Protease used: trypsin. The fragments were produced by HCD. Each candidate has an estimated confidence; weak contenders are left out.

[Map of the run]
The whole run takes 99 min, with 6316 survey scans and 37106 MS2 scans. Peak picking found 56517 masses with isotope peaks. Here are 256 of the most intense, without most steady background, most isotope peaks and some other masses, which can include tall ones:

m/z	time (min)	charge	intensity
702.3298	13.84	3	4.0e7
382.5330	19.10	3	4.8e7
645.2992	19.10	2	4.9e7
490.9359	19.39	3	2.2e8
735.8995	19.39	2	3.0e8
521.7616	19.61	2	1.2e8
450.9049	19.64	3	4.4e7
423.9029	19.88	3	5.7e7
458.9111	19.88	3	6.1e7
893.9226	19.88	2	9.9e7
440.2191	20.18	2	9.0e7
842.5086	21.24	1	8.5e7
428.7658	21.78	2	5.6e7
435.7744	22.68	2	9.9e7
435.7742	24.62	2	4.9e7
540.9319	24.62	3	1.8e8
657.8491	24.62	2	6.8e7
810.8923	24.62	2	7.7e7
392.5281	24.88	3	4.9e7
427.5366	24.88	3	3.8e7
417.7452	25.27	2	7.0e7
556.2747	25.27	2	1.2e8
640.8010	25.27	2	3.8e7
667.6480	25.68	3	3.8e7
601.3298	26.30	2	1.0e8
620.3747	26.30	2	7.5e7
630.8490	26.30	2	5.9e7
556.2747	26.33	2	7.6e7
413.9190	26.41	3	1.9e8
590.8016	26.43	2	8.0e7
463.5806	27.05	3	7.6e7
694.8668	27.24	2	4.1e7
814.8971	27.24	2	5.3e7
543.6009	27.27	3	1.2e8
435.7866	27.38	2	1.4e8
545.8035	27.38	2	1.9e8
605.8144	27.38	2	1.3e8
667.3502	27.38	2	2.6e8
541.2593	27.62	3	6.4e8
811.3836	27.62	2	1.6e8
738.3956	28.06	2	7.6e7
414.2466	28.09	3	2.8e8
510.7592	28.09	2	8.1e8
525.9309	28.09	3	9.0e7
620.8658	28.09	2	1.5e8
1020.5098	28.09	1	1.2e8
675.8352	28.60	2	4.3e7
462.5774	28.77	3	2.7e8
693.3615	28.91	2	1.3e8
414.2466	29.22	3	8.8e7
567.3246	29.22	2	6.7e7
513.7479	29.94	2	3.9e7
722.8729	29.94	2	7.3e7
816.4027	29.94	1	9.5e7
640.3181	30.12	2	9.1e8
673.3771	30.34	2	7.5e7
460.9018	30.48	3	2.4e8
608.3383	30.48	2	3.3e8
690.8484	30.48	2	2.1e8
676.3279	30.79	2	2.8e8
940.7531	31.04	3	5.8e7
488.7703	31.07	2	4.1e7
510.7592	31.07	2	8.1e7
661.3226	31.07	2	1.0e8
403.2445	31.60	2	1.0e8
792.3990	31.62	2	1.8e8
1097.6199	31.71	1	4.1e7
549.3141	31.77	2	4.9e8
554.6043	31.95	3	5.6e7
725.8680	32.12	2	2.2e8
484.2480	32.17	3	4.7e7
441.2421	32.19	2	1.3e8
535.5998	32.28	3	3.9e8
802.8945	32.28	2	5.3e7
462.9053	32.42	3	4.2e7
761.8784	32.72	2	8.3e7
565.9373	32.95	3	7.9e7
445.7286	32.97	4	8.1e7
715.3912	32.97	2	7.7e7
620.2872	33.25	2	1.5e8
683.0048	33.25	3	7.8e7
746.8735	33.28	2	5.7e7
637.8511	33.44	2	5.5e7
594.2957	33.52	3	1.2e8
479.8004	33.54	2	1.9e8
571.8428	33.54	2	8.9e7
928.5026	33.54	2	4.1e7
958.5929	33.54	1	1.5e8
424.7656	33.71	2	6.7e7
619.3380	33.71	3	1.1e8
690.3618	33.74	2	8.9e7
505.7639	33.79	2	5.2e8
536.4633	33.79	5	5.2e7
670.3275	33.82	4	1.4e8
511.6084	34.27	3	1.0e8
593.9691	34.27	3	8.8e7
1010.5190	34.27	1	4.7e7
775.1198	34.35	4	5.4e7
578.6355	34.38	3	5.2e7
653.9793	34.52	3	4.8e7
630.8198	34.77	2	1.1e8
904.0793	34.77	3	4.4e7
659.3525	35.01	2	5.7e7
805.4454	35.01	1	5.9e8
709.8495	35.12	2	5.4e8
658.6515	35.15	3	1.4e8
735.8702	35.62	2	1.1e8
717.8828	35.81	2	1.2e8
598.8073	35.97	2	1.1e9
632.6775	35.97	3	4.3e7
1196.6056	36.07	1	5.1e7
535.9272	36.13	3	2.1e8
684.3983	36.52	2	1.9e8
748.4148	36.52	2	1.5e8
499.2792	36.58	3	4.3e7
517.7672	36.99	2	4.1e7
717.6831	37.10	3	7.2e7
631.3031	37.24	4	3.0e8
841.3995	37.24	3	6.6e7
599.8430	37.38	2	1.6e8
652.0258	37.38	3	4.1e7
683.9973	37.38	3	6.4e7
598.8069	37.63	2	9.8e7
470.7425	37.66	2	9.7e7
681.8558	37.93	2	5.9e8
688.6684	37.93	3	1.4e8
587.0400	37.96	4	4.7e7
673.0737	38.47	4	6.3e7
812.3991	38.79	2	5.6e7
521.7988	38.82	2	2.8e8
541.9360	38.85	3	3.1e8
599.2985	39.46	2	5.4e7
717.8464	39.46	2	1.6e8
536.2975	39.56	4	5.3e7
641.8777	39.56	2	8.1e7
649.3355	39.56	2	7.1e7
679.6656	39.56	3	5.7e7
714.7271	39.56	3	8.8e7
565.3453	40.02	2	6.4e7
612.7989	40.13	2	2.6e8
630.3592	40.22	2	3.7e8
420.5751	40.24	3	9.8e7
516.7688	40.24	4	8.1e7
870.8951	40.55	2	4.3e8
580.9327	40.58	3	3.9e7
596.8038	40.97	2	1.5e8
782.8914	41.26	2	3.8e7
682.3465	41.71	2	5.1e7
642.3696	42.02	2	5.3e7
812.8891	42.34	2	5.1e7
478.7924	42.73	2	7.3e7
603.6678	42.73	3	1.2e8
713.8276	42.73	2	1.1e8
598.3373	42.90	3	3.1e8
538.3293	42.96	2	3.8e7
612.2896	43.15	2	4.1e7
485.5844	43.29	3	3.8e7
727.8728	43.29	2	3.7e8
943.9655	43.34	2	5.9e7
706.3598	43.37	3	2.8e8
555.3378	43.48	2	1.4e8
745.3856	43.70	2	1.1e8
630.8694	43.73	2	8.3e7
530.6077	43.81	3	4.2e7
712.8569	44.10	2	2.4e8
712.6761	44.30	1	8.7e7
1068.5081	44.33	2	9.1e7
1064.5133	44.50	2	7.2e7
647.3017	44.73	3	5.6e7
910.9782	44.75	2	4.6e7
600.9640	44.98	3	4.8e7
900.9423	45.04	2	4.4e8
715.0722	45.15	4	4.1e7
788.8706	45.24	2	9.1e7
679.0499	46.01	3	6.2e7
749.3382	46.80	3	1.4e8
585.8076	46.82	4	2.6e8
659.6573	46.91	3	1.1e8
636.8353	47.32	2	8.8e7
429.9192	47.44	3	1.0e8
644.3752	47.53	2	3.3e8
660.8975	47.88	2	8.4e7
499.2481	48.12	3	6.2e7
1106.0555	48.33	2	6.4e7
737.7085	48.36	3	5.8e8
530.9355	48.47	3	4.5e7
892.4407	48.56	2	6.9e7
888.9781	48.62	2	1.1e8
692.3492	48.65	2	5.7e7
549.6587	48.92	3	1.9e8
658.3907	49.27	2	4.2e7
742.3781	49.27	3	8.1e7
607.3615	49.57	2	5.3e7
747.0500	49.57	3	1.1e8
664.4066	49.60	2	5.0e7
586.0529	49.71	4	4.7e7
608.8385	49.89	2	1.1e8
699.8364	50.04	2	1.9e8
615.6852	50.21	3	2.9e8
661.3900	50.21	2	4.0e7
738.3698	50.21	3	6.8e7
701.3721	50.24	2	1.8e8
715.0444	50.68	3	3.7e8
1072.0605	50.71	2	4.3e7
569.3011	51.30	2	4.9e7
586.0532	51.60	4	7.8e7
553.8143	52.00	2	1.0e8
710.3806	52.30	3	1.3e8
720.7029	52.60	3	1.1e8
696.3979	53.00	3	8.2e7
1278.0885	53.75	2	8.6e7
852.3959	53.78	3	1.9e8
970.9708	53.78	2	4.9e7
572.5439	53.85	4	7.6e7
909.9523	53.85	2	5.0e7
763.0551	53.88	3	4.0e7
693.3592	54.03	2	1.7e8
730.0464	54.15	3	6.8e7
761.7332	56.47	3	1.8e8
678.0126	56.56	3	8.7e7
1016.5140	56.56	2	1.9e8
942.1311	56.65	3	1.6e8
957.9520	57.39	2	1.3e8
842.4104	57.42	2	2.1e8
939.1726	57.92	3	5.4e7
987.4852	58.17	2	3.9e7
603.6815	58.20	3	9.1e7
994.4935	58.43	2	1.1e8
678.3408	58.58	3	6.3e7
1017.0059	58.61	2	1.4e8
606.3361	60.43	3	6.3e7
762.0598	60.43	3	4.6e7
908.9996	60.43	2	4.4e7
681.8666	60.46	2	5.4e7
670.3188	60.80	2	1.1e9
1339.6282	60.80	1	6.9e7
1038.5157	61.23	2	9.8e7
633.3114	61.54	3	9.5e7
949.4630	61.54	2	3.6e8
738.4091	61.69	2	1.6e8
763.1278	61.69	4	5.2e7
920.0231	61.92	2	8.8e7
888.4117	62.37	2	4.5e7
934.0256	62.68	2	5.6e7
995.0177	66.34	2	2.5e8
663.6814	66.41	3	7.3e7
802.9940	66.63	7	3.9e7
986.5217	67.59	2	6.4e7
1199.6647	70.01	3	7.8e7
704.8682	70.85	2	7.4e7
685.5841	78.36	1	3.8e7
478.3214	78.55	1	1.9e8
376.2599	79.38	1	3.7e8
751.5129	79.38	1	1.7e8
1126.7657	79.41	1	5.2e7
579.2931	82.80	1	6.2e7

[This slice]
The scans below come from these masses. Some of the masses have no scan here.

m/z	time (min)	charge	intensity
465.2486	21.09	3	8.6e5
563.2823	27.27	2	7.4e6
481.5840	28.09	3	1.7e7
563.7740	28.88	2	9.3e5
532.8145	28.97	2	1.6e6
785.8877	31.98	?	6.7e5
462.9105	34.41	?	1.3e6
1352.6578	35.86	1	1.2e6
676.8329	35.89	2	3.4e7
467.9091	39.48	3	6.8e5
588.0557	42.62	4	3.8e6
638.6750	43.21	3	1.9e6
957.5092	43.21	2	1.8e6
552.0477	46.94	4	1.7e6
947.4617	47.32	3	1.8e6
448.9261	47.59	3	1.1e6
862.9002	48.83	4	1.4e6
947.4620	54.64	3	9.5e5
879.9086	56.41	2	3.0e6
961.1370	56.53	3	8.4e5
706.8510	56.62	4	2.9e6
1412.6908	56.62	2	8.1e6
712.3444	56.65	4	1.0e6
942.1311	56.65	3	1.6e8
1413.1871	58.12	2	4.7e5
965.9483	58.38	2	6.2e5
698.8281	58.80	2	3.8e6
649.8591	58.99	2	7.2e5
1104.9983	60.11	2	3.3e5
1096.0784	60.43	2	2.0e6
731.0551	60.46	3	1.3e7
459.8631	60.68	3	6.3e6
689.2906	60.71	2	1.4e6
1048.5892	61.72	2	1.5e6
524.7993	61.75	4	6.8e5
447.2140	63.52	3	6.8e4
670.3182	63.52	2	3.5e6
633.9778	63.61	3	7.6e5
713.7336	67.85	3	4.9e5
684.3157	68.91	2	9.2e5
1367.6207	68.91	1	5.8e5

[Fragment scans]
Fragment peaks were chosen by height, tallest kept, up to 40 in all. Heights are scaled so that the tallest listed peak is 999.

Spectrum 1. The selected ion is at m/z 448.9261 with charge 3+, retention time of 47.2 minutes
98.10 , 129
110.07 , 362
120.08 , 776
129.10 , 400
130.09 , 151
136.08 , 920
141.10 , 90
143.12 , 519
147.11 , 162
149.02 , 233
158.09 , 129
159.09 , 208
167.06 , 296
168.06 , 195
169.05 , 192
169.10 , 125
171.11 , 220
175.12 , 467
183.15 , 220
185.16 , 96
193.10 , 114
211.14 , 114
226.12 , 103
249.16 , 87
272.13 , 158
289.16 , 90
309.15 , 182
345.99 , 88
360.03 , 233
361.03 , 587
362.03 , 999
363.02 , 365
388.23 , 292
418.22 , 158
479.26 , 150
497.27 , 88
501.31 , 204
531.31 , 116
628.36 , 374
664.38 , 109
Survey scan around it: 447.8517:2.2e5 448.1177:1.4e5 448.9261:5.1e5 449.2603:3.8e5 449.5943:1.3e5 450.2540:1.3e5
Assignments:
175.12  y(1) +R
289.16  y(2) +N
388.23  y(3) +V
501.31  y(4) +L
664.38  y(5) +Y
171.11  b(1) +(+57.02)-L
497.27  b(5)
158.09  y(1)-NH3
272.13  y(2)-NH3
479.26  b(5)-H2O
143.12  a(1)
226.12  internal PAG
136.08  immonium Y
Suggested sequence: (+57.02)-LPAGTIAYLVNR
Conf.: 70%
Runners-up: other (30%)

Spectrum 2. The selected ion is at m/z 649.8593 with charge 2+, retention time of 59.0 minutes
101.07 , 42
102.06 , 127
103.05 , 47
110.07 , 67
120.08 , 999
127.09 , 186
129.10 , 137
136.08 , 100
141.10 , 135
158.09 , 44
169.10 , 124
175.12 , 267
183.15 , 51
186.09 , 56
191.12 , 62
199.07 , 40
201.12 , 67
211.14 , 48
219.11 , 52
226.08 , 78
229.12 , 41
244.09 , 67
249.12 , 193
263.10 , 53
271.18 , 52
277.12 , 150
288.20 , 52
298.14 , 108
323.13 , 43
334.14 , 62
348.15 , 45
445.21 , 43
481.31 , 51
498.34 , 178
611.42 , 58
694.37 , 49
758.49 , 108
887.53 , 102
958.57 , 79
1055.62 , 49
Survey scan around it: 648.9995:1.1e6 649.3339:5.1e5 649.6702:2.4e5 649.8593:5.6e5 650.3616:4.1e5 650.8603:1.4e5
Assignments:
175.12  y(1) +R
288.20  y(2) +L
498.34  y(4) +PI
611.42  y(5) +I
758.49  y(6) +F
887.53  y(7) +E
958.57  y(8) +A
1055.62  y(9) +P
244.09  b(2) +EN
158.09  y(1)-NH3
271.18  y(2)-NH3
481.31  y(4)-NH3
226.08  b(2)-H2O
323.13  b(3)-H2O
102.06  a(1)
141.10  internal PA-CO
169.10  internal PA
183.15  internal IP-CO
211.14  internal IP
249.12  internal EF-CO
277.12  internal EF
298.14  internal PAE
348.15  internal AEF
120.08  immonium F
Suggested sequence: ENPAEFIPILR
Conf.: 99%
Runners-up: none

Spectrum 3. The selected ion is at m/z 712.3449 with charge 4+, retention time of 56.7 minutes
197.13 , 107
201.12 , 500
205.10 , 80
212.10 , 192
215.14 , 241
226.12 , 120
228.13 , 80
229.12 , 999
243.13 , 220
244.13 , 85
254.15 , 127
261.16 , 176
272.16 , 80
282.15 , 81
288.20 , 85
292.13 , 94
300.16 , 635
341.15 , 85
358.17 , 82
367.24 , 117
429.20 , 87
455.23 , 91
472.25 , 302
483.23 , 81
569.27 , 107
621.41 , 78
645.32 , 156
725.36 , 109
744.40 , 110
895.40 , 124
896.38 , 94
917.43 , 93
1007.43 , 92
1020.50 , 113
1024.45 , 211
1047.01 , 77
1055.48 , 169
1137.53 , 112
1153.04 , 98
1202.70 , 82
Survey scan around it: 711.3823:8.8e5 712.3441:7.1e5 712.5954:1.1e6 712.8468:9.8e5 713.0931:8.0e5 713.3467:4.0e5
Assignments:
261.16  y(2) +NK
472.25  y(4) +PN
1024.45  y(8)
1137.53  y(9) +I
569.27  y(9)++
1047.01  y(18)++
1153.04  y(20)++ +PD
229.12  b(2) +LD
300.16  b(3) +A
244.13  y(2)-NH3
358.17  y(3)-NH3
455.23  y(4)-NH3
1007.43  y(8)-NH3
645.32  y(11)-H2O++
282.15  b(3)-H2O
201.12  a(2)
272.16  a(3)
212.10  internal NP
215.14  internal LE-CO
228.13  internal GGL
243.13  internal LE
429.20  internal DALE
483.23  internal PDNR
725.36  internal PDNRIE
Suggested sequence: LDALEPDNRIESEGGLIETWNPNNK and a sodium ion in place of a proton (+21.982 Da), position not fixed by the fragments
Conf.: 40%
Runners-up: other (60%)

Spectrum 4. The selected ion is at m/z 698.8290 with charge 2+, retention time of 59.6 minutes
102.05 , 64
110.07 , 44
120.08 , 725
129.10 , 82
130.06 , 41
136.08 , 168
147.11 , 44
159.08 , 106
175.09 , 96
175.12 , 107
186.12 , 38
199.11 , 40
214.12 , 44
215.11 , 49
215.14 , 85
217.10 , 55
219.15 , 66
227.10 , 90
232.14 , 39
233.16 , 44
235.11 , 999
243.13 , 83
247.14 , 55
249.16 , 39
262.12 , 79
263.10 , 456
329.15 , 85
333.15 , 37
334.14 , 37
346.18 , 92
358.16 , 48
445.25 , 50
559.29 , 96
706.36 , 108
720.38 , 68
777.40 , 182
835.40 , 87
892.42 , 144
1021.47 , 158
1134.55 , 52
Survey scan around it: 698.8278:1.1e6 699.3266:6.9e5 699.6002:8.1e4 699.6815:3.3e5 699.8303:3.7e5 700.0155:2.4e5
Assignments: none made
Suggested sequence: not identified

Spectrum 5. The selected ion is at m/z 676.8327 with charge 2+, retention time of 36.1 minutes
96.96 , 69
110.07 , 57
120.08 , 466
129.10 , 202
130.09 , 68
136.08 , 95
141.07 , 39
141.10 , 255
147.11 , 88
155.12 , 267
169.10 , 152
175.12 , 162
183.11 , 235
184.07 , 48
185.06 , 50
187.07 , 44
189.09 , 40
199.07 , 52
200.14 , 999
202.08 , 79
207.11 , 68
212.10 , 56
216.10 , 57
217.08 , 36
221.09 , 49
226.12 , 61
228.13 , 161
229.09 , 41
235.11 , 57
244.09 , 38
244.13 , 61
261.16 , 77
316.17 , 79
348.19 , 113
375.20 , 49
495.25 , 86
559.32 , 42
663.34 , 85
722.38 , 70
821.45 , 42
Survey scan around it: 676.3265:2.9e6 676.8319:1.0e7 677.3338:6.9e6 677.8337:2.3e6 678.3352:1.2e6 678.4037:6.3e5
Assignments:
147.11  y(1) +K
261.16  y(2) +N
348.19  y(3) +S
495.25  y(4) +F
663.34  y(6) +PA
228.13  b(2) +NI
375.20  b(3) +F
129.10  y(1)-H2O
130.09  y(1)-NH3
244.13  y(2)-NH3
200.14  a(2)
141.10  internal PA-CO
169.10  internal PA
184.07  internal SN-H2O
202.08  internal SN
207.11  internal FS-CO
212.10  internal NP
229.09  internal NN
235.11  internal FS
316.17  internal PAF
120.08  immonium F
Suggested sequence: NIFSNNPAFSNK
Conf.: 99%
Runners-up: none

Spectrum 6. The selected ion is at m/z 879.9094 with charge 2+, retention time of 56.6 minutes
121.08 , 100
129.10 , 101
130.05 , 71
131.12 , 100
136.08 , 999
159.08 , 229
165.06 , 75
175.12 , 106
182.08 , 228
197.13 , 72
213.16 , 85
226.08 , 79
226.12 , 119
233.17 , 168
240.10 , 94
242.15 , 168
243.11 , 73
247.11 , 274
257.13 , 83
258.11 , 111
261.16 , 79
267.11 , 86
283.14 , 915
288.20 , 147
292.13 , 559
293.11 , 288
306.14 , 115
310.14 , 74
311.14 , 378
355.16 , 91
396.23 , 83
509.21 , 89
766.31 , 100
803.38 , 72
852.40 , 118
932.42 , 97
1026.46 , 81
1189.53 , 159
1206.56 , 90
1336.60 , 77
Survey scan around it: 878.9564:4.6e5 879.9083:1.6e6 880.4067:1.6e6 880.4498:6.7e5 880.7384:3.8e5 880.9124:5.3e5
Assignments:
182.08  y(1) +Y
310.14  y(2) +Q
311.14  b(2) +FY
803.38  b(7)
932.42  b(8) +E
1189.53  b(10) +QE
1336.60  b(11) +F
292.13  y(2)-H2O
293.11  y(2)-NH3
283.14  a(2)
396.23  a(3)
233.17  internal FL-CO
240.10  internal EQ-H2O
242.15  internal LQ
243.11  internal AGN
258.11  internal EQ
261.16  internal FL
267.11  internal HE
509.21  internal NHEQ
136.08  immonium Y
Suggested sequence: FYLAGNHEQEFLQY
Conf.: 99%
Runners-up: none

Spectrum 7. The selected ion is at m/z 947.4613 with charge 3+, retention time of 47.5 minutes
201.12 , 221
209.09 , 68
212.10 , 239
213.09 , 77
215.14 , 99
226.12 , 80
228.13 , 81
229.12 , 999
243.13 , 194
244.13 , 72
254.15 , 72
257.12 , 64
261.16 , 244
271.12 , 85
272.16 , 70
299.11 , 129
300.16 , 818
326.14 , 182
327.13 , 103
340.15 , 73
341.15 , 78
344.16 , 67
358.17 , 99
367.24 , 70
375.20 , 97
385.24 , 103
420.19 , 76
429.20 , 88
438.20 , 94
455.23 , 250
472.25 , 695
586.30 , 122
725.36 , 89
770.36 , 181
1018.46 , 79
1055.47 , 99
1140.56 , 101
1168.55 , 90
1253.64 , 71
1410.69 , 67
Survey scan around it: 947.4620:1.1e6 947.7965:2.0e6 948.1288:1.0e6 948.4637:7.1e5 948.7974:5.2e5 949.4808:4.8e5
Assignments:
261.16  y(2) +NK
375.20  y(3) +N
472.25  y(4) +P
586.30  y(5) +N
1018.46  y(8) +ETW(+15.99)
229.12  b(2) +LD
300.16  b(3) +A
244.13  y(2)-NH3
455.23  y(4)-NH3
201.12  a(2)
272.16  a(3)
212.10  internal NP
213.09  internal PD
215.14  internal LE-CO
228.13  internal GGL
243.13  internal LE
326.14  internal NPN
327.13  internal PDN
429.20  internal DALE
725.36  internal PDNRIE
Suggested sequence: LDALEPDNRIESEGGLIETW(+15.99)NPNNK
Conf.: 35%
Runners-up: other (65%)

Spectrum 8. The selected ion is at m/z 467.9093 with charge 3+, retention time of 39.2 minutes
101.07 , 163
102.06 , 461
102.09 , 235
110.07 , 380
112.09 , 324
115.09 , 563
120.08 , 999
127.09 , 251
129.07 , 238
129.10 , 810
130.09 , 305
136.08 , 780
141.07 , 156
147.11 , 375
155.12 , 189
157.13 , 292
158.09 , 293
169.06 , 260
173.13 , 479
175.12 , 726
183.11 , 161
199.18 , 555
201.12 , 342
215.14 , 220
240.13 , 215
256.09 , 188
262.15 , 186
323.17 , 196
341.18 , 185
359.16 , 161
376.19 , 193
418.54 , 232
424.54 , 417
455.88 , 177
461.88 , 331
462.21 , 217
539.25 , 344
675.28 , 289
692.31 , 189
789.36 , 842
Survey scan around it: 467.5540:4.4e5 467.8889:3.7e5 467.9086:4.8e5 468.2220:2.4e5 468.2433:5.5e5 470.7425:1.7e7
Assignments:
175.12  y(1) +R
262.15  y(2) +S
376.19  y(3) +N
539.25  y(4) +Y
692.31  y(5) +H(+15.99)
789.36  y(6) +P
158.09  y(1)-NH3
675.28  y(5)-NH3
169.06  b(2)-H2O
256.09  b(3)-H2O
102.06  a(1)
110.07  immonium H
112.09  immonium R-NH3
136.08  immonium Y
Suggested sequence: EGSLLLPH(+15.99)YNSR
Conf.: 35%
Runners-up: EGSILLPH(+15.99)YNSR (35%); other (30%)
The I/L forms fit the peaks equally well.

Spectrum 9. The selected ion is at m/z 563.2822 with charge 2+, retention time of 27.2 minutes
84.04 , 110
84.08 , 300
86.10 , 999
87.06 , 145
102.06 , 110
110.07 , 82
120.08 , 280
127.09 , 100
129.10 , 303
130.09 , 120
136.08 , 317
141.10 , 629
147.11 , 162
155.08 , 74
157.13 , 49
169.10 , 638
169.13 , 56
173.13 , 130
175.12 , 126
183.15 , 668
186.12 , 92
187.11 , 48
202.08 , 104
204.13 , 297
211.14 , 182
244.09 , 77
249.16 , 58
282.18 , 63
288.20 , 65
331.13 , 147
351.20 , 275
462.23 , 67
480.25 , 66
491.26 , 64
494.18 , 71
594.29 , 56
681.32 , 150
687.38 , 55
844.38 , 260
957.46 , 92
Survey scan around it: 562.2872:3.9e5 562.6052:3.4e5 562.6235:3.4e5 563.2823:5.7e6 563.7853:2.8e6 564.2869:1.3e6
Assignments:
147.11  y(1) +K
204.13  y(2) +G
351.20  y(3) +F
480.25  y(4) +E
594.29  y(5) +N
681.32  y(6) +S
844.38  y(7) +Y
957.46  y(8) +I
169.10  b(2) +AP
282.18  b(3) +I
129.10  y(1)-H2O
130.09  y(1)-NH3
186.12  y(2)-H2O
187.11  y(2)-NH3
462.23  y(4)-H2O
141.10  a(2)
183.15  internal PI-CO
202.08  internal SN
211.14  internal PI
244.09  internal NE
331.13  internal SNE
494.18  internal YSNE
84.04  immonium E-H2O
84.08  immonium K-NH3
86.10  immonium L/I
87.06  immonium N
102.06  immonium E
120.08  immonium F
136.08  immonium Y
Suggested sequence: APIYSNEFGK
Conf.: 99%
Runners-up: none

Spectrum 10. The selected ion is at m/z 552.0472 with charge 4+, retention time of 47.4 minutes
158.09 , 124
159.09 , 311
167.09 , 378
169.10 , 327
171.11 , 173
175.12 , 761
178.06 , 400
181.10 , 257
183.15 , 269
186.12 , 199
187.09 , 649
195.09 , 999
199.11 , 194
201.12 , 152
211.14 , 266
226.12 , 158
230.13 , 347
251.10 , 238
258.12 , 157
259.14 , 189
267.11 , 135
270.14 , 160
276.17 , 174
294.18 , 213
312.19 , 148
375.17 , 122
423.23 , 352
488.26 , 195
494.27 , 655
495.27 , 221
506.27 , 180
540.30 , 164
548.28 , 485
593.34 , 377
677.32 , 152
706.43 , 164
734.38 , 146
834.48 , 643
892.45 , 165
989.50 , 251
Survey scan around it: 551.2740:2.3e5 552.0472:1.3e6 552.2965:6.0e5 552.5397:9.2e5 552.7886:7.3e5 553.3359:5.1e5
Assignments: none made
Suggested sequence: no confident match

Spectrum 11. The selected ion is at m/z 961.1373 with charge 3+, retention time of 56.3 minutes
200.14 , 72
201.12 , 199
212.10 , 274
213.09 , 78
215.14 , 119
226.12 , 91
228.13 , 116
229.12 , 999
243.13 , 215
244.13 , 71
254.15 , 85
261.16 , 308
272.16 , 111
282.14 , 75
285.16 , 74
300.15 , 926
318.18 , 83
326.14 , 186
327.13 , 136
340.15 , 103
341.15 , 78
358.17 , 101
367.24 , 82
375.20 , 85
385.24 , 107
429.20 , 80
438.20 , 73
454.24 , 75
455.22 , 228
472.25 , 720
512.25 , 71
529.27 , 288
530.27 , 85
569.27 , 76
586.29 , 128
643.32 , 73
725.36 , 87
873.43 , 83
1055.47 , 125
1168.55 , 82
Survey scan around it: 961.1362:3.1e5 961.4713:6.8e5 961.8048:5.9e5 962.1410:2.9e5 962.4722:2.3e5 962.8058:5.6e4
Assignments:
261.16  y(2) +NK
375.20  y(3) +N
472.25  y(4) +P
586.29  y(5) +N
229.12  b(2) +LD
300.15  b(3) +A
244.13  y(2)-NH3
358.17  y(3)-NH3
454.24  y(4)-H2O
455.22  y(4)-NH3
569.27  y(5)-NH3
282.14  b(3)-H2O
201.12  a(2)
272.16  a(3)
212.10  internal NP
213.09  internal PD
215.14  internal LE-CO
228.13  internal GGL
243.13  internal LE
326.14  internal NPN
327.13  internal PDN
429.20  internal DALE
725.36  internal PDNRIE
Suggested sequence: LDALEPDNRIESEGGLIE(+57.02)TWNPNNK
Conf.: 10%
Runners-up: LDALE(+57.02)PDNRIESEGGLIETWNPNNK (5%); LDALEPDNRIESE(+57.02)GGLIETWNPNNK (5%); LDALEPDNRIE(+57.02)SEGGLIETWNPNNK (5%); other (75%)
Too few site-determining ions to place the modification firmly.

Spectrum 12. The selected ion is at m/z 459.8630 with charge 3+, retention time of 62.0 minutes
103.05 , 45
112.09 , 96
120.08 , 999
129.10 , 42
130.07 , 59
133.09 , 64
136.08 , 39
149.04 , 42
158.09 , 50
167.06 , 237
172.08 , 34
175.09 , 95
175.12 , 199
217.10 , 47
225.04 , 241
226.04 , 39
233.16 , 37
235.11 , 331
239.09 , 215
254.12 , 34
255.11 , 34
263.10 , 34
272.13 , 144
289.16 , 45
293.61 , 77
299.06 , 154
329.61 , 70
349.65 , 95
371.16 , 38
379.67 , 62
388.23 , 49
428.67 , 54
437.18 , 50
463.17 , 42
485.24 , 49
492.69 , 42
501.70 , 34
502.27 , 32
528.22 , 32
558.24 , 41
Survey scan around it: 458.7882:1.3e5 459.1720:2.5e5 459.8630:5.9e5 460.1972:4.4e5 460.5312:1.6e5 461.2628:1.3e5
Assignments:
175.12  y(1) +R
289.16  y(2) +N
388.23  y(3) +V
502.27  y(4) +N
437.18  y(7)++ +D(+37.95)AF
501.70  y(8)++ +E
558.24  y(9)++ +L
263.10  b(2) +DF
158.09  y(1)-NH3
272.13  y(2)-NH3
485.24  y(4)-NH3
428.67  y(7)-NH3++
492.69  y(8)-H2O++
235.11  a(2)
112.09  immonium R-NH3
120.08  immonium F
Suggested sequence: DFLEDAFNVNR with a calcium ion in place of two protons (+37.947 Da) (unlocalised)
Conf.: 90%
Runners-up: none

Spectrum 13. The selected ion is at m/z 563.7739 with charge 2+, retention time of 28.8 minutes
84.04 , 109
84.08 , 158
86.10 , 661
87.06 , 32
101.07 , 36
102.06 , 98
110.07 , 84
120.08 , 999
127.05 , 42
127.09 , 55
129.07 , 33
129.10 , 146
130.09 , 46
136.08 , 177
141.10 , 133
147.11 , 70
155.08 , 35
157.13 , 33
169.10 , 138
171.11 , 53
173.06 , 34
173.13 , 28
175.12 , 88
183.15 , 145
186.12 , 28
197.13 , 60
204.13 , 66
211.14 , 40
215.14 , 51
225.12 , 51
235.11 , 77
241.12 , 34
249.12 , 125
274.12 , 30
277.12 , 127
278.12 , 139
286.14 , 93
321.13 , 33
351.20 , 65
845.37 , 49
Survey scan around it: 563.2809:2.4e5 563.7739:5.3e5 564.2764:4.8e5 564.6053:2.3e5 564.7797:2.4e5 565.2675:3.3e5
Compared with scan 9, this peptide measures about 0.98 Da heavier. Recurring here: that scan's b(2), y(1), y(2) and y(3). Shifted by that mass: scan 9's y(7) to 845.37.
Assignments:
147.11  y(1) +K
204.13  y(2) +G
351.20  y(3) +F
845.37  y(7)
169.10  b(2) +AP
129.10  y(1)-H2O
130.09  y(1)-NH3
186.12  y(2)-H2O
141.10  a(2)
183.15  internal PI-CO
211.14  internal PI
249.12  internal EF-CO
277.12  internal EF
84.04  immonium E-H2O
84.08  immonium K-NH3
86.10  immonium L/I
102.06  immonium E
120.08  immonium F
136.08  immonium Y
Suggested sequence: APIYSN(+0.98)EFGK
Conf.: 70%
Runners-up: other (30%)

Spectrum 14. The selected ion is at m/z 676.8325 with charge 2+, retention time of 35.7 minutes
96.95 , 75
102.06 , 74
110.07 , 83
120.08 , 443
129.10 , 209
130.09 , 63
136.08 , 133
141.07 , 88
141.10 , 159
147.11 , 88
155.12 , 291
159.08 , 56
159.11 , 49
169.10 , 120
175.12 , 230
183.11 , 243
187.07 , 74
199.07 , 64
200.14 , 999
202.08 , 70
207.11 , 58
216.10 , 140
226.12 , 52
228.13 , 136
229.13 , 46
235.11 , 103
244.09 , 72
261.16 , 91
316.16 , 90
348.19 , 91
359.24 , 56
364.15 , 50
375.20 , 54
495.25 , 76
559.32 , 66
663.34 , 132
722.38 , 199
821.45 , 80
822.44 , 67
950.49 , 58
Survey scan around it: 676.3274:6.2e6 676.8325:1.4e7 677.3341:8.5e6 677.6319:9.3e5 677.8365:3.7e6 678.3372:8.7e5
The same precursor as scan 5 and at about the same time. Recurring here: that scan's b(2), b(3), y(1), y(2), y(3), y(4) and y(6).
Assignments:
147.11  y(1) +K
261.16  y(2) +N
348.19  y(3) +S
495.25  y(4) +F
663.34  y(6) +PA
228.13  b(2) +NI
375.20  b(3) +F
129.10  y(1)-H2O
130.09  y(1)-NH3
200.14  a(2)
141.10  internal PA-CO
169.10  internal PA
202.08  internal SN
207.11  internal FS-CO
235.11  internal FS
316.16  internal PAF
120.08  immonium F
Suggested sequence: NIFSNNPAFSNK
Conf.: 99%
Runners-up: none

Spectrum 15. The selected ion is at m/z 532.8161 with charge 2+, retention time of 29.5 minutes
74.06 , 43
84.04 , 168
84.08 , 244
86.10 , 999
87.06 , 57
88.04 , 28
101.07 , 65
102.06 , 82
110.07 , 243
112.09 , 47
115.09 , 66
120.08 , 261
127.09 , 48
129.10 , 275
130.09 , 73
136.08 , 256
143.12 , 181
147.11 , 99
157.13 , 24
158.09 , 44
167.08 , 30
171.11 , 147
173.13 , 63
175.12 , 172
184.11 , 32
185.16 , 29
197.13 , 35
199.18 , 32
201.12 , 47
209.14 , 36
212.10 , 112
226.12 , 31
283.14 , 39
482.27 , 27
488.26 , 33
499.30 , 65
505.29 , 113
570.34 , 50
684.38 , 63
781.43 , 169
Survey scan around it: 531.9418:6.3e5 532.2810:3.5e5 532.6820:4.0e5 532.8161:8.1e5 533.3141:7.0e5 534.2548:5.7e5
Assignments:
175.12  y(1) +R
499.30  y(4) +PNL
570.34  y(5) +A
684.38  y(6) +N
781.43  y(7) +P
171.11  b(2) +AV
158.09  y(1)-NH3
482.27  y(4)-NH3
143.12  a(2)
184.11  internal PN-CO
212.10  internal PN
283.14  internal PNA
86.10  immonium L/I
87.06  immonium N
112.09  immonium R-NH3
Suggested sequence: AVIPNAPNLR
Conf.: 99%
Runners-up: none

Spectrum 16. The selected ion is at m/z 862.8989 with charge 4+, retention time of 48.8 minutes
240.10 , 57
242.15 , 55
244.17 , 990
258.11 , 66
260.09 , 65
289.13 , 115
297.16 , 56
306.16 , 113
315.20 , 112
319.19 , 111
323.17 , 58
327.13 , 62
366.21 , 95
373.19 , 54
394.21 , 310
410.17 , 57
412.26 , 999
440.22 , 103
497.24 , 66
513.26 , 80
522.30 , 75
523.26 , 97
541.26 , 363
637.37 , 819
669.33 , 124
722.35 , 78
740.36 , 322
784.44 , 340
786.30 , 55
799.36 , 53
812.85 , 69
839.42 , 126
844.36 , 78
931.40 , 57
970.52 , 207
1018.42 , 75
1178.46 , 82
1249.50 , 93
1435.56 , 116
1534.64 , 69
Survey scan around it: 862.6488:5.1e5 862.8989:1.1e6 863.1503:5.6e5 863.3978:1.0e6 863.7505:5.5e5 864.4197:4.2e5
Assignments: none made
Suggested sequence: unassigned

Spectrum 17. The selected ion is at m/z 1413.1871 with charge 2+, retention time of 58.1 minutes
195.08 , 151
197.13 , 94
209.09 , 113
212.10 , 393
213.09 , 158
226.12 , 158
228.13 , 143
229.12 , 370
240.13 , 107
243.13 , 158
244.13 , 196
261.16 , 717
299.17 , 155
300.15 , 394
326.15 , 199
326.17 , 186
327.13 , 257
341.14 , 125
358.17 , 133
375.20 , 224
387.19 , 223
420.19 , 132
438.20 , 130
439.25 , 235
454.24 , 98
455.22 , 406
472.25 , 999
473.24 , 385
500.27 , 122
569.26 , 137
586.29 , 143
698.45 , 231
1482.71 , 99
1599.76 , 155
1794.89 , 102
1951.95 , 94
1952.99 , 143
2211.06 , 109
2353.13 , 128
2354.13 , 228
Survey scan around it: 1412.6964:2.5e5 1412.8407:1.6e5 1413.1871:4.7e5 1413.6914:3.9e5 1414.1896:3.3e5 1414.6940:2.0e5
Assignments:
261.16  y(2) +NK
375.20  y(3) +N
472.25  y(4) +P
586.29  y(5) +N
229.12  b(2) +LD
300.15  b(3) +A
1482.71  b(13)
1951.95  b(18)
2353.13  b(21) +TWN
244.13  y(2)-NH3
358.17  y(3)-NH3
454.24  y(4)-H2O
455.22  y(4)-NH3
569.26  y(5)-NH3
212.10  internal NP
213.09  internal PD
228.13  internal GGL
243.13  internal LE
326.15  internal NPN
327.13  internal PDN
2354.13  b(21) 13C
Suggested sequence: LDALEPDNRIESEGGLIETWNPNNK with an M+1 precursor
Conf.: 85%
Runners-up: other (15%)

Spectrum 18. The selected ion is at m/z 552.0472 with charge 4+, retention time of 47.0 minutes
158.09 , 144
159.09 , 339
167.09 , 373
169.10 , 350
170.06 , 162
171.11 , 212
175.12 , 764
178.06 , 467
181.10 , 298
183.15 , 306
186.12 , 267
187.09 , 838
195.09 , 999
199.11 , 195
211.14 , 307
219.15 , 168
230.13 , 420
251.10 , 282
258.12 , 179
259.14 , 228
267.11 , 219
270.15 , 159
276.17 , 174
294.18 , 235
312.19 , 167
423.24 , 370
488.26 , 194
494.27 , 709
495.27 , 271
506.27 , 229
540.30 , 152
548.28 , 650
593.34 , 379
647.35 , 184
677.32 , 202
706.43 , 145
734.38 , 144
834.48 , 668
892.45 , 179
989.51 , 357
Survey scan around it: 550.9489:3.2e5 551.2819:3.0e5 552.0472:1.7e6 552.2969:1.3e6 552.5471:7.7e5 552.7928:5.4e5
Assignments:
175.12  y(1) +R
276.17  y(2) +T
423.24  y(3) +F
494.27  y(4) +A
593.34  y(5) +V
706.43  y(6) +I
834.48  y(8) +GA
195.09  b(2) +GH
506.27  b(5) +PTL
734.38  b(7) +ID
158.09  y(1)-NH3
259.14  y(2)-NH3
488.26  b(5)-H2O
167.09  a(2)
171.11  internal VA
181.10  internal PT-H2O
199.11  internal PT
294.18  internal PTL-H2O
312.19  internal PTL
540.30  internal PTLID
Suggested sequence: GHPTLIDYTSTK(+57.02)GAIVAFTR
Conf.: 70%
Runners-up: other (30%)

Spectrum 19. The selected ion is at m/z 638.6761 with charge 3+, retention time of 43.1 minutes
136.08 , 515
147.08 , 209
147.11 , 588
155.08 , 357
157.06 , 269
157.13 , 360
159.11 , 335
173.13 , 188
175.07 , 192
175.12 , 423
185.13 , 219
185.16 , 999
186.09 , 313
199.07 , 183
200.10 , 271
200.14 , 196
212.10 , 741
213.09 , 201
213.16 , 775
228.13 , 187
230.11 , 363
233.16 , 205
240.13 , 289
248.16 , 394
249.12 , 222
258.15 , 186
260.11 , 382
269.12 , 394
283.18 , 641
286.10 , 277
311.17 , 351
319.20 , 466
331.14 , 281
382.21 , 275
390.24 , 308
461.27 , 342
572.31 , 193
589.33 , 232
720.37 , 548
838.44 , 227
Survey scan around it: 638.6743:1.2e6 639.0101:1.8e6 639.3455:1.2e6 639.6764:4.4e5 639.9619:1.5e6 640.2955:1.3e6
Assignments:
147.11  y(1) +K
248.16  y(2) +T
319.20  y(3) +A
390.24  y(4) +A
461.27  y(5) +A
589.33  y(6) +Q
720.37  y(7) +M
213.16  b(2) +VL
838.44  b(9)
572.31  y(6)-NH3
185.16  a(2)
212.10  internal PGG
228.13  internal GVA
240.13  internal VAS-H2O
258.15  internal VAS
311.17  internal PGGV
331.14  internal MQA
382.21  internal PGGVA
Suggested sequence: VLGQTQPGGVASVMQAAATK
Conf.: 90%
Runners-up: none

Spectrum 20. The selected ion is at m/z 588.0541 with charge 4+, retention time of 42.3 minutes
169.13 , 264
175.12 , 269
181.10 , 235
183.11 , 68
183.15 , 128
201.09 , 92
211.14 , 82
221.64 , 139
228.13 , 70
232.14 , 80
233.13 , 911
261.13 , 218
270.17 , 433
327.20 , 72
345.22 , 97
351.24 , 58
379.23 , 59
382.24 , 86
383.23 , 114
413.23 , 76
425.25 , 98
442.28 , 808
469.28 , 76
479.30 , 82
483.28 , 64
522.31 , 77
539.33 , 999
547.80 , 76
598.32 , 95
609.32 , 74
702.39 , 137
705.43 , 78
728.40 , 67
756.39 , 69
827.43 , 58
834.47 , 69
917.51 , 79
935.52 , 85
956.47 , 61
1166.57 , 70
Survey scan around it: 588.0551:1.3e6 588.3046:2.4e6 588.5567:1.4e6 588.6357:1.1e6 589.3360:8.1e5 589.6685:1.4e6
Assignments: none made
Suggested sequence: no reliable match

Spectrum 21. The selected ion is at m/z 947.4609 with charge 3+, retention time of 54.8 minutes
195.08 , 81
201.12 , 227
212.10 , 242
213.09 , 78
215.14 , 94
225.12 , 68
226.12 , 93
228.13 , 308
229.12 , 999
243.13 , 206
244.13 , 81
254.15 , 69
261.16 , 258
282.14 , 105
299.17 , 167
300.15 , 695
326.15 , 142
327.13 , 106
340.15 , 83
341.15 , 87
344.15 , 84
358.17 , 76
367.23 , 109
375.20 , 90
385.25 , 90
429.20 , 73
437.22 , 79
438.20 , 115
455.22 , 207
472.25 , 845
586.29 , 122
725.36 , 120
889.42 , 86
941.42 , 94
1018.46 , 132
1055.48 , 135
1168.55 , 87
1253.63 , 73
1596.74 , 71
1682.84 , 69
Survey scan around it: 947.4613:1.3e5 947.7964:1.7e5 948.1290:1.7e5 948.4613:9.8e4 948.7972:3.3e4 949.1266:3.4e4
Assignments:
261.16  y(2) +NK
375.20  y(3) +N
472.25  y(4) +P
586.29  y(5) +N
889.42  y(7) +TW(+15.99)
1018.46  y(8) +E
229.12  b(2) +LD
300.15  b(3) +A
1596.74  b(15)
244.13  y(2)-NH3
455.22  y(4)-NH3
282.14  b(3)-H2O
201.12  a(2)
212.10  internal NP
213.09  internal PD
215.14  internal LE-CO
225.12  internal LE-H2O
228.13  internal GGL
243.13  internal LE
326.15  internal NPN
327.13  internal PDN
429.20  internal DALE
725.36  internal PDNRIE
Suggested sequence: LDALEPDNRIESEGGLIETW(+15.99)NPNNK
Conf.: 40%
Runners-up: other (60%)

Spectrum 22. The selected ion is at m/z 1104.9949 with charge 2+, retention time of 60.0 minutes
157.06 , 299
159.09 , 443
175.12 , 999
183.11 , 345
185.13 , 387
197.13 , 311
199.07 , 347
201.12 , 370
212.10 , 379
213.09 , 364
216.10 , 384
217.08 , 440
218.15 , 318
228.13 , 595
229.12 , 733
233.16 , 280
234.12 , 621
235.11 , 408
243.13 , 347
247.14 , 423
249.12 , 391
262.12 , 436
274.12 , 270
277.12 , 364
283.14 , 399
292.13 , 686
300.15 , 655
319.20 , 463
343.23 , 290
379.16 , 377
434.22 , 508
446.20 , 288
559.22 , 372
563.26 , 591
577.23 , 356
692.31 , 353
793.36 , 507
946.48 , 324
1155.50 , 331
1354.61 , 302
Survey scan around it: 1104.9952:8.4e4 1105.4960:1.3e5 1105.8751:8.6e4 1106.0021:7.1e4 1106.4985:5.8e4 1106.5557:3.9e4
Assignments:
218.15  y(2) +AK
319.20  y(3) +T
434.22  y(4) +D
563.26  y(5) +E
692.31  y(6) +E
793.36  y(7) +T
1155.50  y(10) +TFN
1354.61  y(12) +AQ
292.13  b(3) +SGF
379.16  b(4) +S
201.12  y(2)-NH3
274.12  b(3)-H2O
577.23  b(6)-H2O
Suggested sequence: SGFSSEFLAQTFNTEEDTAK
Conf.: 90%
Runners-up: none

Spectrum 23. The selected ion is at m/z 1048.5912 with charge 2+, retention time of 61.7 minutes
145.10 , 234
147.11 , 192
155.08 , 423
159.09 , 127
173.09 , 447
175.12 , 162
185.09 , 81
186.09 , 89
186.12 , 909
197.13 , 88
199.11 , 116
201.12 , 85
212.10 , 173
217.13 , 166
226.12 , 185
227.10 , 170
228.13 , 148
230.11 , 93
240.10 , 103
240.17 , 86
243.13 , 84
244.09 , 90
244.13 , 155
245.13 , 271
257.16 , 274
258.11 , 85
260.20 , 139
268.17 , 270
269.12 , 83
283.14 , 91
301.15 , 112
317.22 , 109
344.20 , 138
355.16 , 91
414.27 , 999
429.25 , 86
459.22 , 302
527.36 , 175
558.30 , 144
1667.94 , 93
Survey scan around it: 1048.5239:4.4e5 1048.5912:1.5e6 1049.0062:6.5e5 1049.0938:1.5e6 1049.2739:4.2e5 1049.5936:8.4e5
Assignments:
147.11  y(1) +K
260.20  y(2) +I
317.22  y(3) +G
414.27  y(4) +P
527.36  y(5) +L
1667.94  y(16)
173.09  b(2) +TA
244.13  b(3) +A
301.15  b(4) +G
429.25  b(5) +K
155.08  b(2)-H2O
226.12  b(3)-H2O
283.14  b(4)-H2O
145.10  a(2)
186.12  internal GK
217.13  internal PF-CO
228.13  internal LN
240.10  internal EAG-H2O
244.09  internal NE
245.13  internal PF
257.16  internal AGK
258.11  internal EAG
268.17  internal LPG
344.20  internal PFV
459.22  internal PFVD
558.30  internal PFVDV
Suggested sequence: TAAGKPFVDVLNEAGVLPGIK
Conf.: 90%
Runners-up: none

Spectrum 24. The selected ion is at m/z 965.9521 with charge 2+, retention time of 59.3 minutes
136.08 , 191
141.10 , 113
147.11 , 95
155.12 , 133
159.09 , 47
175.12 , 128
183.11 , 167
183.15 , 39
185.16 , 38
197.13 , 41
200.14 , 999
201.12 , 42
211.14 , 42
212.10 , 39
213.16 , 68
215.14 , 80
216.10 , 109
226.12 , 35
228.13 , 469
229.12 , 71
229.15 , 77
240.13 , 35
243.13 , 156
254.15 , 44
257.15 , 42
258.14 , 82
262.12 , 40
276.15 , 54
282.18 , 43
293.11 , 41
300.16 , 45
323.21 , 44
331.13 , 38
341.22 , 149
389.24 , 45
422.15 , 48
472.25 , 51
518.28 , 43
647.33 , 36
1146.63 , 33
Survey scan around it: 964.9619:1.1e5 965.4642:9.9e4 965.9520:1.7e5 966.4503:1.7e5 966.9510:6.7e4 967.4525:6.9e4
Assignments: none made
Suggested sequence: not identified

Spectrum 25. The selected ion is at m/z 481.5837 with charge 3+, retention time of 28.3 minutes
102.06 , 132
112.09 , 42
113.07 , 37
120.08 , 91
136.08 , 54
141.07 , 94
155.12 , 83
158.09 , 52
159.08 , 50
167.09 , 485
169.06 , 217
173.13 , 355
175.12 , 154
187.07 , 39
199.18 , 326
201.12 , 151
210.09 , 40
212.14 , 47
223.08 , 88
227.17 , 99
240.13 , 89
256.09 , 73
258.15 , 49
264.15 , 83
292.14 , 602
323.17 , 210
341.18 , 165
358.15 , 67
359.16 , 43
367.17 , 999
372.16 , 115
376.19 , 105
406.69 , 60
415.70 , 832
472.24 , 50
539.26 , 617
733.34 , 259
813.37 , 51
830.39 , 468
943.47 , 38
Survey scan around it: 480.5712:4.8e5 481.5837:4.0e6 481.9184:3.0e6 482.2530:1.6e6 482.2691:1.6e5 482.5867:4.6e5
Assignments:
175.12  y(1) +R
376.19  y(3) +NS
539.26  y(4) +Y
733.34  y(5) +H(+57.02)
367.17  y(5)++
830.39  y(6) +P
415.70  y(6)++
943.47  y(7) +L
472.24  y(7)++
187.07  b(2) +EG
158.09  y(1)-NH3
359.16  y(3)-NH3
813.37  y(6)-NH3
406.69  y(6)-H2O++
169.06  b(2)-H2O
256.09  b(3)-H2O
102.06  a(1)
159.08  a(2)
173.13  internal SL-CO
199.18  internal LL-CO
201.12  internal SL
227.17  internal LL
240.13  internal GSL-H2O
258.15  internal GSL
264.15  internal PH(+57.02)-CO
292.14  internal PH(+57.02)
358.15  internal H(+57.02)Y
112.09  immonium R-NH3
136.08  immonium Y
Suggested sequence: EGSLLLPH(+57.02)YNSR
Conf.: 45%
Runners-up: EGSILLPH(+57.02)YNSR (45%)
The I/L forms fit the peaks equally well.

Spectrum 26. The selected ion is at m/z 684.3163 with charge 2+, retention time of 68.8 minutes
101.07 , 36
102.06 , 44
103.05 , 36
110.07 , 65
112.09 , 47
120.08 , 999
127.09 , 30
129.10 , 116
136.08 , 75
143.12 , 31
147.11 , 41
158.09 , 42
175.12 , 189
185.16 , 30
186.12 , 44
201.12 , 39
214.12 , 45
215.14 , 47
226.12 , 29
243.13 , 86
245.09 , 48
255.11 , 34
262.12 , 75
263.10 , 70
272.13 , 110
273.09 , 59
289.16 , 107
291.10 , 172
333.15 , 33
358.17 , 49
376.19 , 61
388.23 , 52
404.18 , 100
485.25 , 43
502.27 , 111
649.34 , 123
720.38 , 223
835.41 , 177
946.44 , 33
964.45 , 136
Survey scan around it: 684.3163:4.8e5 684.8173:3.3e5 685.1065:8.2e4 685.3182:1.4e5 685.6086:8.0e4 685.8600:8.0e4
Relative to scan 12, the neutral mass is about 9.95 Da lighter. Recurring here: scan 12's y(1), y(2), y(3) and y(4).
Assignments:
175.12  y(1) +R
289.16  y(2) +N
388.23  y(3) +V
502.27  y(4) +N
649.34  y(5) +F
720.38  y(6) +A
835.41  y(7) +D
964.45  y(8) +E
291.10  b(2) +(+27.99)-DF
404.18  b(3) +L
158.09  y(1)-NH3
272.13  y(2)-NH3
485.25  y(4)-NH3
946.44  y(8)-H2O
273.09  b(2)-H2O
263.10  a(2)
376.19  a(3)
186.12  internal NV-CO
214.12  internal NV
215.14  internal LE-CO
243.13  internal LE
262.12  internal FN
333.15  internal AFN
102.06  immonium E
112.09  immonium R-NH3
120.08  immonium F
Suggested sequence: (+27.99)-DFLEDAFNVNR
Conf.: 85%
Runners-up: other (15%)

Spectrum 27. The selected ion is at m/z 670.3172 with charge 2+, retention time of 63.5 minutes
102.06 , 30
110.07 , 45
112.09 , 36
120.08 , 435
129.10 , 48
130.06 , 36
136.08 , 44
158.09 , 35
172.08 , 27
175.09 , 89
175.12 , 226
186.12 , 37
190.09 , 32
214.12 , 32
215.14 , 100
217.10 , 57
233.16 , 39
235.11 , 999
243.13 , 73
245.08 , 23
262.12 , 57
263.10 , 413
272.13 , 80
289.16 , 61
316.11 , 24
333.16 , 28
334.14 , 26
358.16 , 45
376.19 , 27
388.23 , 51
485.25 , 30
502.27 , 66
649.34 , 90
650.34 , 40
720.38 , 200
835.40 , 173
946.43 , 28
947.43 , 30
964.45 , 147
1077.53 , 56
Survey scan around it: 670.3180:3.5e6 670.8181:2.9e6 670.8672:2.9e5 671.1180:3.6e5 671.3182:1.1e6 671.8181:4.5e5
Against scan 26, the neutral mass is about 28.00 Da lighter. Shared peaks include scan 26's y(1), y(2), y(3), y(4), y(5), y(6), y(7) and y(8). Shifted by that mass: that scan's b(2) to 263.10, b(3) to 376.19.
Assignments:
175.12  y(1) +R
289.16  y(2) +N
388.23  y(3) +V
502.27  y(4) +N
649.34  y(5) +F
720.38  y(6) +A
835.40  y(7) +D
964.45  y(8) +E
1077.53  y(9) +L
263.10  b(2) +DF
376.19  b(3) +L
158.09  y(1)-NH3
272.13  y(2)-NH3
485.25  y(4)-NH3
946.43  y(8)-H2O
947.43  y(8)-NH3
235.11  a(2)
186.12  internal NV-CO
214.12  internal NV
215.14  internal LE-CO
243.13  internal LE
245.08  internal ED
262.12  internal FN
316.11  internal EDA
333.16  internal AFN
334.14  internal DAF
358.16  internal LED
102.06  immonium E
112.09  immonium R-NH3
120.08  immonium F
Suggested sequence: DFLEDAFNVNR
Conf.: 99%
Runners-up: none

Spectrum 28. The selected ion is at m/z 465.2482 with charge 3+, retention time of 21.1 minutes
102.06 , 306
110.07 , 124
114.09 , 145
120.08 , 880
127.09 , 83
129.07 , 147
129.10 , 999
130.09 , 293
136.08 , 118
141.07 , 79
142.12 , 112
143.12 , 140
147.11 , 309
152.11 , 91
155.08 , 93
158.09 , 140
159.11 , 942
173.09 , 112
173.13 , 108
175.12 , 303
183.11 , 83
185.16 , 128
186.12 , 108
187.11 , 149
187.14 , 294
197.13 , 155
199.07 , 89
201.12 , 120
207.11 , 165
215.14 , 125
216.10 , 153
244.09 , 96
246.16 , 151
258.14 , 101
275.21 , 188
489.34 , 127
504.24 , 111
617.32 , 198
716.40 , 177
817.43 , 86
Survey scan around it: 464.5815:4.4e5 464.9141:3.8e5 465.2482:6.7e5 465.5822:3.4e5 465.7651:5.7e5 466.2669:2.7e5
Assignments: none made
Suggested sequence: unknown

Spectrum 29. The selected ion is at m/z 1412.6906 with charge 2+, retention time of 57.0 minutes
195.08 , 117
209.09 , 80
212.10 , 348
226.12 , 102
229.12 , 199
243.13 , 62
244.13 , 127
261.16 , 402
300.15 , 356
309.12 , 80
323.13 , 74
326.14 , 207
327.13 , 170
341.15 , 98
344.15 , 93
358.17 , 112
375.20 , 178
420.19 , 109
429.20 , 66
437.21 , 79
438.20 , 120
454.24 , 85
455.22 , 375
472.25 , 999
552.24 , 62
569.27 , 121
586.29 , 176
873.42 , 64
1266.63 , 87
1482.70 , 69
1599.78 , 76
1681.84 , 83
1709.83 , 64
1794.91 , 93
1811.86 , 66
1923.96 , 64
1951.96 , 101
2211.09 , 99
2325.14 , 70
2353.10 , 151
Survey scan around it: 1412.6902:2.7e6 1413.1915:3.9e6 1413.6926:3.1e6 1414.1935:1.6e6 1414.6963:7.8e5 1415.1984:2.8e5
Assignments:
261.16  y(2) +NK
375.20  y(3) +N
472.25  y(4) +P
586.29  y(5) +N
873.42  y(7) +TW
229.12  b(2) +LD
300.15  b(3) +A
1266.63  b(11)
1482.70  b(13) +SE
1709.83  b(16) +GGL
1951.96  b(18) +IE
244.13  y(2)-NH3
358.17  y(3)-NH3
454.24  y(4)-H2O
455.22  y(4)-NH3
569.27  y(5)-NH3
1681.84  a(16)
1923.96  a(18)
212.10  internal NP
243.13  internal LE
326.14  internal NPN
327.13  internal PDN
429.20  internal DALE
Suggested sequence: LDALEPDNRIESEGGLIETWNPNNK
Conf.: 90%
Runners-up: none

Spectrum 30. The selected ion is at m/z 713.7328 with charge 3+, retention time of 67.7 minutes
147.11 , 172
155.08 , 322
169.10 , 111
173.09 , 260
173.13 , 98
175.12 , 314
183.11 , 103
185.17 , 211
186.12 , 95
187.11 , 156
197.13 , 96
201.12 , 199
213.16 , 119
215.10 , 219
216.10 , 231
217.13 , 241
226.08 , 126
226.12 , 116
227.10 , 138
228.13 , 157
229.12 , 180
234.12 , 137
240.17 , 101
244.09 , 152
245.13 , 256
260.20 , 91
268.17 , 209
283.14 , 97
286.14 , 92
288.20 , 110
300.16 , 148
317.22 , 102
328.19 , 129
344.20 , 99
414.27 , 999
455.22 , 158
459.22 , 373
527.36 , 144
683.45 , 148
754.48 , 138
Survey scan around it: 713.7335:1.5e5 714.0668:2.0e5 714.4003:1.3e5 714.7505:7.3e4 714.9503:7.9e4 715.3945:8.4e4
Assignments:
147.11  y(1) +K
260.20  y(2) +I
317.22  y(3) +G
414.27  y(4) +P
527.36  y(5) +L
683.45  y(7) +GV
754.48  y(8) +A
173.09  b(2) +TA
155.08  b(2)-H2O
226.12  b(3)-H2O
283.14  b(4)-H2O
455.22  b(5)-NH3
228.13  internal AGV
268.17  internal LPG
328.19  internal DVL
344.20  internal PFV
459.22  internal PFVD
Suggested sequence: TAAGK(+43.01)PFVDVLNEAGVLPGIK
Conf.: 40%
Runners-up: other (60%)

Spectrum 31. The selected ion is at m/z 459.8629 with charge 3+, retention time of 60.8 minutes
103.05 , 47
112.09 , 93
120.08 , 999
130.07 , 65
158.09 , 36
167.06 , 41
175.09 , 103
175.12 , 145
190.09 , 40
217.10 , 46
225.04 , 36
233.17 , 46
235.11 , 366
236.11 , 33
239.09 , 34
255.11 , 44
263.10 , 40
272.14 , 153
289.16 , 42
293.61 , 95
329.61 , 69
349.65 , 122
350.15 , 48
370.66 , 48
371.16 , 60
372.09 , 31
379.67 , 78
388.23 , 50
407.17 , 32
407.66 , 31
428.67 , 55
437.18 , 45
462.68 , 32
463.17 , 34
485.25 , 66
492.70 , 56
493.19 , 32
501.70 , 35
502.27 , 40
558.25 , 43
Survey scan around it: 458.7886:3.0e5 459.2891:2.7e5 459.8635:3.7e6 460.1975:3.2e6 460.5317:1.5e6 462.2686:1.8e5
The same precursor as scan 12. Recurring here: scan 12's b(2), y(1), y(2), y(3), y(4), y(7)++, y(8)++ and y(9)++.
Assignments:
175.12  y(1) +R
289.16  y(2) +N
388.23  y(3) +V
502.27  y(4) +N
437.18  y(7)++ +D(+37.95)AF
501.70  y(8)++ +E
558.25  y(9)++ +L
263.10  b(2) +DF
158.09  y(1)-NH3
272.14  y(2)-NH3
485.25  y(4)-NH3
428.67  y(7)-NH3++
492.70  y(8)-H2O++
493.19  y(8)-NH3++
235.11  a(2)
372.09  internal D(+37.95)AF
112.09  immonium R-NH3
120.08  immonium F
Suggested sequence: DFLEDAFNVNR with a calcium ion in place of two protons (+37.947 Da); the site is not settled
Conf.: 90%
Runners-up: none

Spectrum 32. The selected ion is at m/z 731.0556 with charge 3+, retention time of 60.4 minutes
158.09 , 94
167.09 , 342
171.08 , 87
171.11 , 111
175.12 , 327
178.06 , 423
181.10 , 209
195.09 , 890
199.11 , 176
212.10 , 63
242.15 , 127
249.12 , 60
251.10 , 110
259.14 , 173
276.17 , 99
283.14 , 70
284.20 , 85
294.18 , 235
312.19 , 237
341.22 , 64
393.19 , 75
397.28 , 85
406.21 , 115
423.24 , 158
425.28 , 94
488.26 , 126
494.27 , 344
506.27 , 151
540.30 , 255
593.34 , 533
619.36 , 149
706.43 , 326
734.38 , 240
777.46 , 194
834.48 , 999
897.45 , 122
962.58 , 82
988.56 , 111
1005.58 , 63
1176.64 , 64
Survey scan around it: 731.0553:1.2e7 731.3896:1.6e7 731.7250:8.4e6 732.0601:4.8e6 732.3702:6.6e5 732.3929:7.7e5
Assignments:
175.12  y(1) +R
276.17  y(2) +T
423.24  y(3) +F
494.27  y(4) +A
593.34  y(5) +V
706.43  y(6) +I
777.46  y(7) +A
834.48  y(8) +G
1005.58  y(9) +K(+43.01)
195.09  b(2) +GH
393.19  b(4) +PT
506.27  b(5) +L
619.36  b(6) +I
734.38  b(7) +D
897.45  b(8) +Y
158.09  y(1)-NH3
259.14  y(2)-NH3
406.21  y(3)-NH3
988.56  y(9)-NH3
1176.64  y(11)-NH3
488.26  b(5)-H2O
167.09  a(2)
171.11  internal VA
181.10  internal PT-H2O
199.11  internal PT
242.15  internal GAI
249.12  internal FT
284.20  internal AIV
294.18  internal PTL-H2O
312.19  internal PTL
341.22  internal GAIV
425.28  internal PTLI
540.30  internal PTLID
Suggested sequence: GHPTLIDYTSTK(+43.01)GAIVAFTR
Conf.: 90%
Runners-up: none

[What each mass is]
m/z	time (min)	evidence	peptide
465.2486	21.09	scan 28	no label
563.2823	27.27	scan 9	APIYSNEFGK
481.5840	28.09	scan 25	EGSLLLPH(+57.02)YNSR (I or L uncertain)
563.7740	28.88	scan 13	APIYSN(+0.98)EFGK (uncertain)
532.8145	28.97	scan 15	AVIPNAPNLR
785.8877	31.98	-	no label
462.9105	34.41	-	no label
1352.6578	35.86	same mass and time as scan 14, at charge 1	NIFSNNPAFSNK
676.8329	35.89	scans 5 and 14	NIFSNNPAFSNK
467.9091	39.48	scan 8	EGSLLLPH(+15.99)YNSR (only a guess)
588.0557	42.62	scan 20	no label
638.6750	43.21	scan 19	VLGQTQPGGVASVMQAAATK
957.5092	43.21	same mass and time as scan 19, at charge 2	VLGQTQPGGVASVMQAAATK
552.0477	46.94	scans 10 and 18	GHPTLIDYTSTK(+57.02)GAIVAFTR (uncertain)
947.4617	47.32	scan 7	LDALEPDNRIESEGGLIETW(+15.99)NPNNK (only a guess)
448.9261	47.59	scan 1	(+57.02)-LPAGTIAYLVNR (uncertain)
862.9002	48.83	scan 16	no label
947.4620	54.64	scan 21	LDALEPDNRIESEGGLIETW(+15.99)NPNNK (only a guess)
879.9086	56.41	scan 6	FYLAGNHEQEFLQY
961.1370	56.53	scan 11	LDALEPDNRIESEGGLIE(+57.02)TWNPNNK (only a guess)
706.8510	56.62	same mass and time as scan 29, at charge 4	LDALEPDNRIESEGGLIETWNPNNK
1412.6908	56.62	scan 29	LDALEPDNRIESEGGLIETWNPNNK
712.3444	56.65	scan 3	LDALEPDNRIESEGGLIETWNPNNK with a sodium ion in place of a proton (+21.982 Da) (unlocalised) (only a guess)
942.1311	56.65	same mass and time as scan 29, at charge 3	LDALEPDNRIESEGGLIETWNPNNK
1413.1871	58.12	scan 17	LDALEPDNRIESEGGLIETWNPNNK with an M+1 precursor
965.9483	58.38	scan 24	no label
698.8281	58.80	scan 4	no label
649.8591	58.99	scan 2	ENPAEFIPILR
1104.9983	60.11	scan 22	SGFSSEFLAQTFNTEEDTAK
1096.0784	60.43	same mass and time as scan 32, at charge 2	GHPTLIDYTSTK(+43.01)GAIVAFTR
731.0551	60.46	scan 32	GHPTLIDYTSTK(+43.01)GAIVAFTR
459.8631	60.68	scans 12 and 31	DFLEDAFNVNR plus a calcium ion in place of two protons (+37.947 Da), site not determined
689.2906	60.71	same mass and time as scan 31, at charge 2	DFLEDAFNVNR plus a calcium ion in place of two protons (+37.947 Da), site not determined
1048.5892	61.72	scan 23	TAAGKPFVDVLNEAGVLPGIK
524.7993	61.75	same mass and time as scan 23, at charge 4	TAAGKPFVDVLNEAGVLPGIK
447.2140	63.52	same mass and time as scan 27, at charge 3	DFLEDAFNVNR
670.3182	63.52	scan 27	DFLEDAFNVNR
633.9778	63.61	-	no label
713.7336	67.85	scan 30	TAAGK(+43.01)PFVDVLNEAGVLPGIK (only a guess)
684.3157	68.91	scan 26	(+27.99)-DFLEDAFNVNR
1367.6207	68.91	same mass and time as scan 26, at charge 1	(+27.99)-DFLEDAFNVNR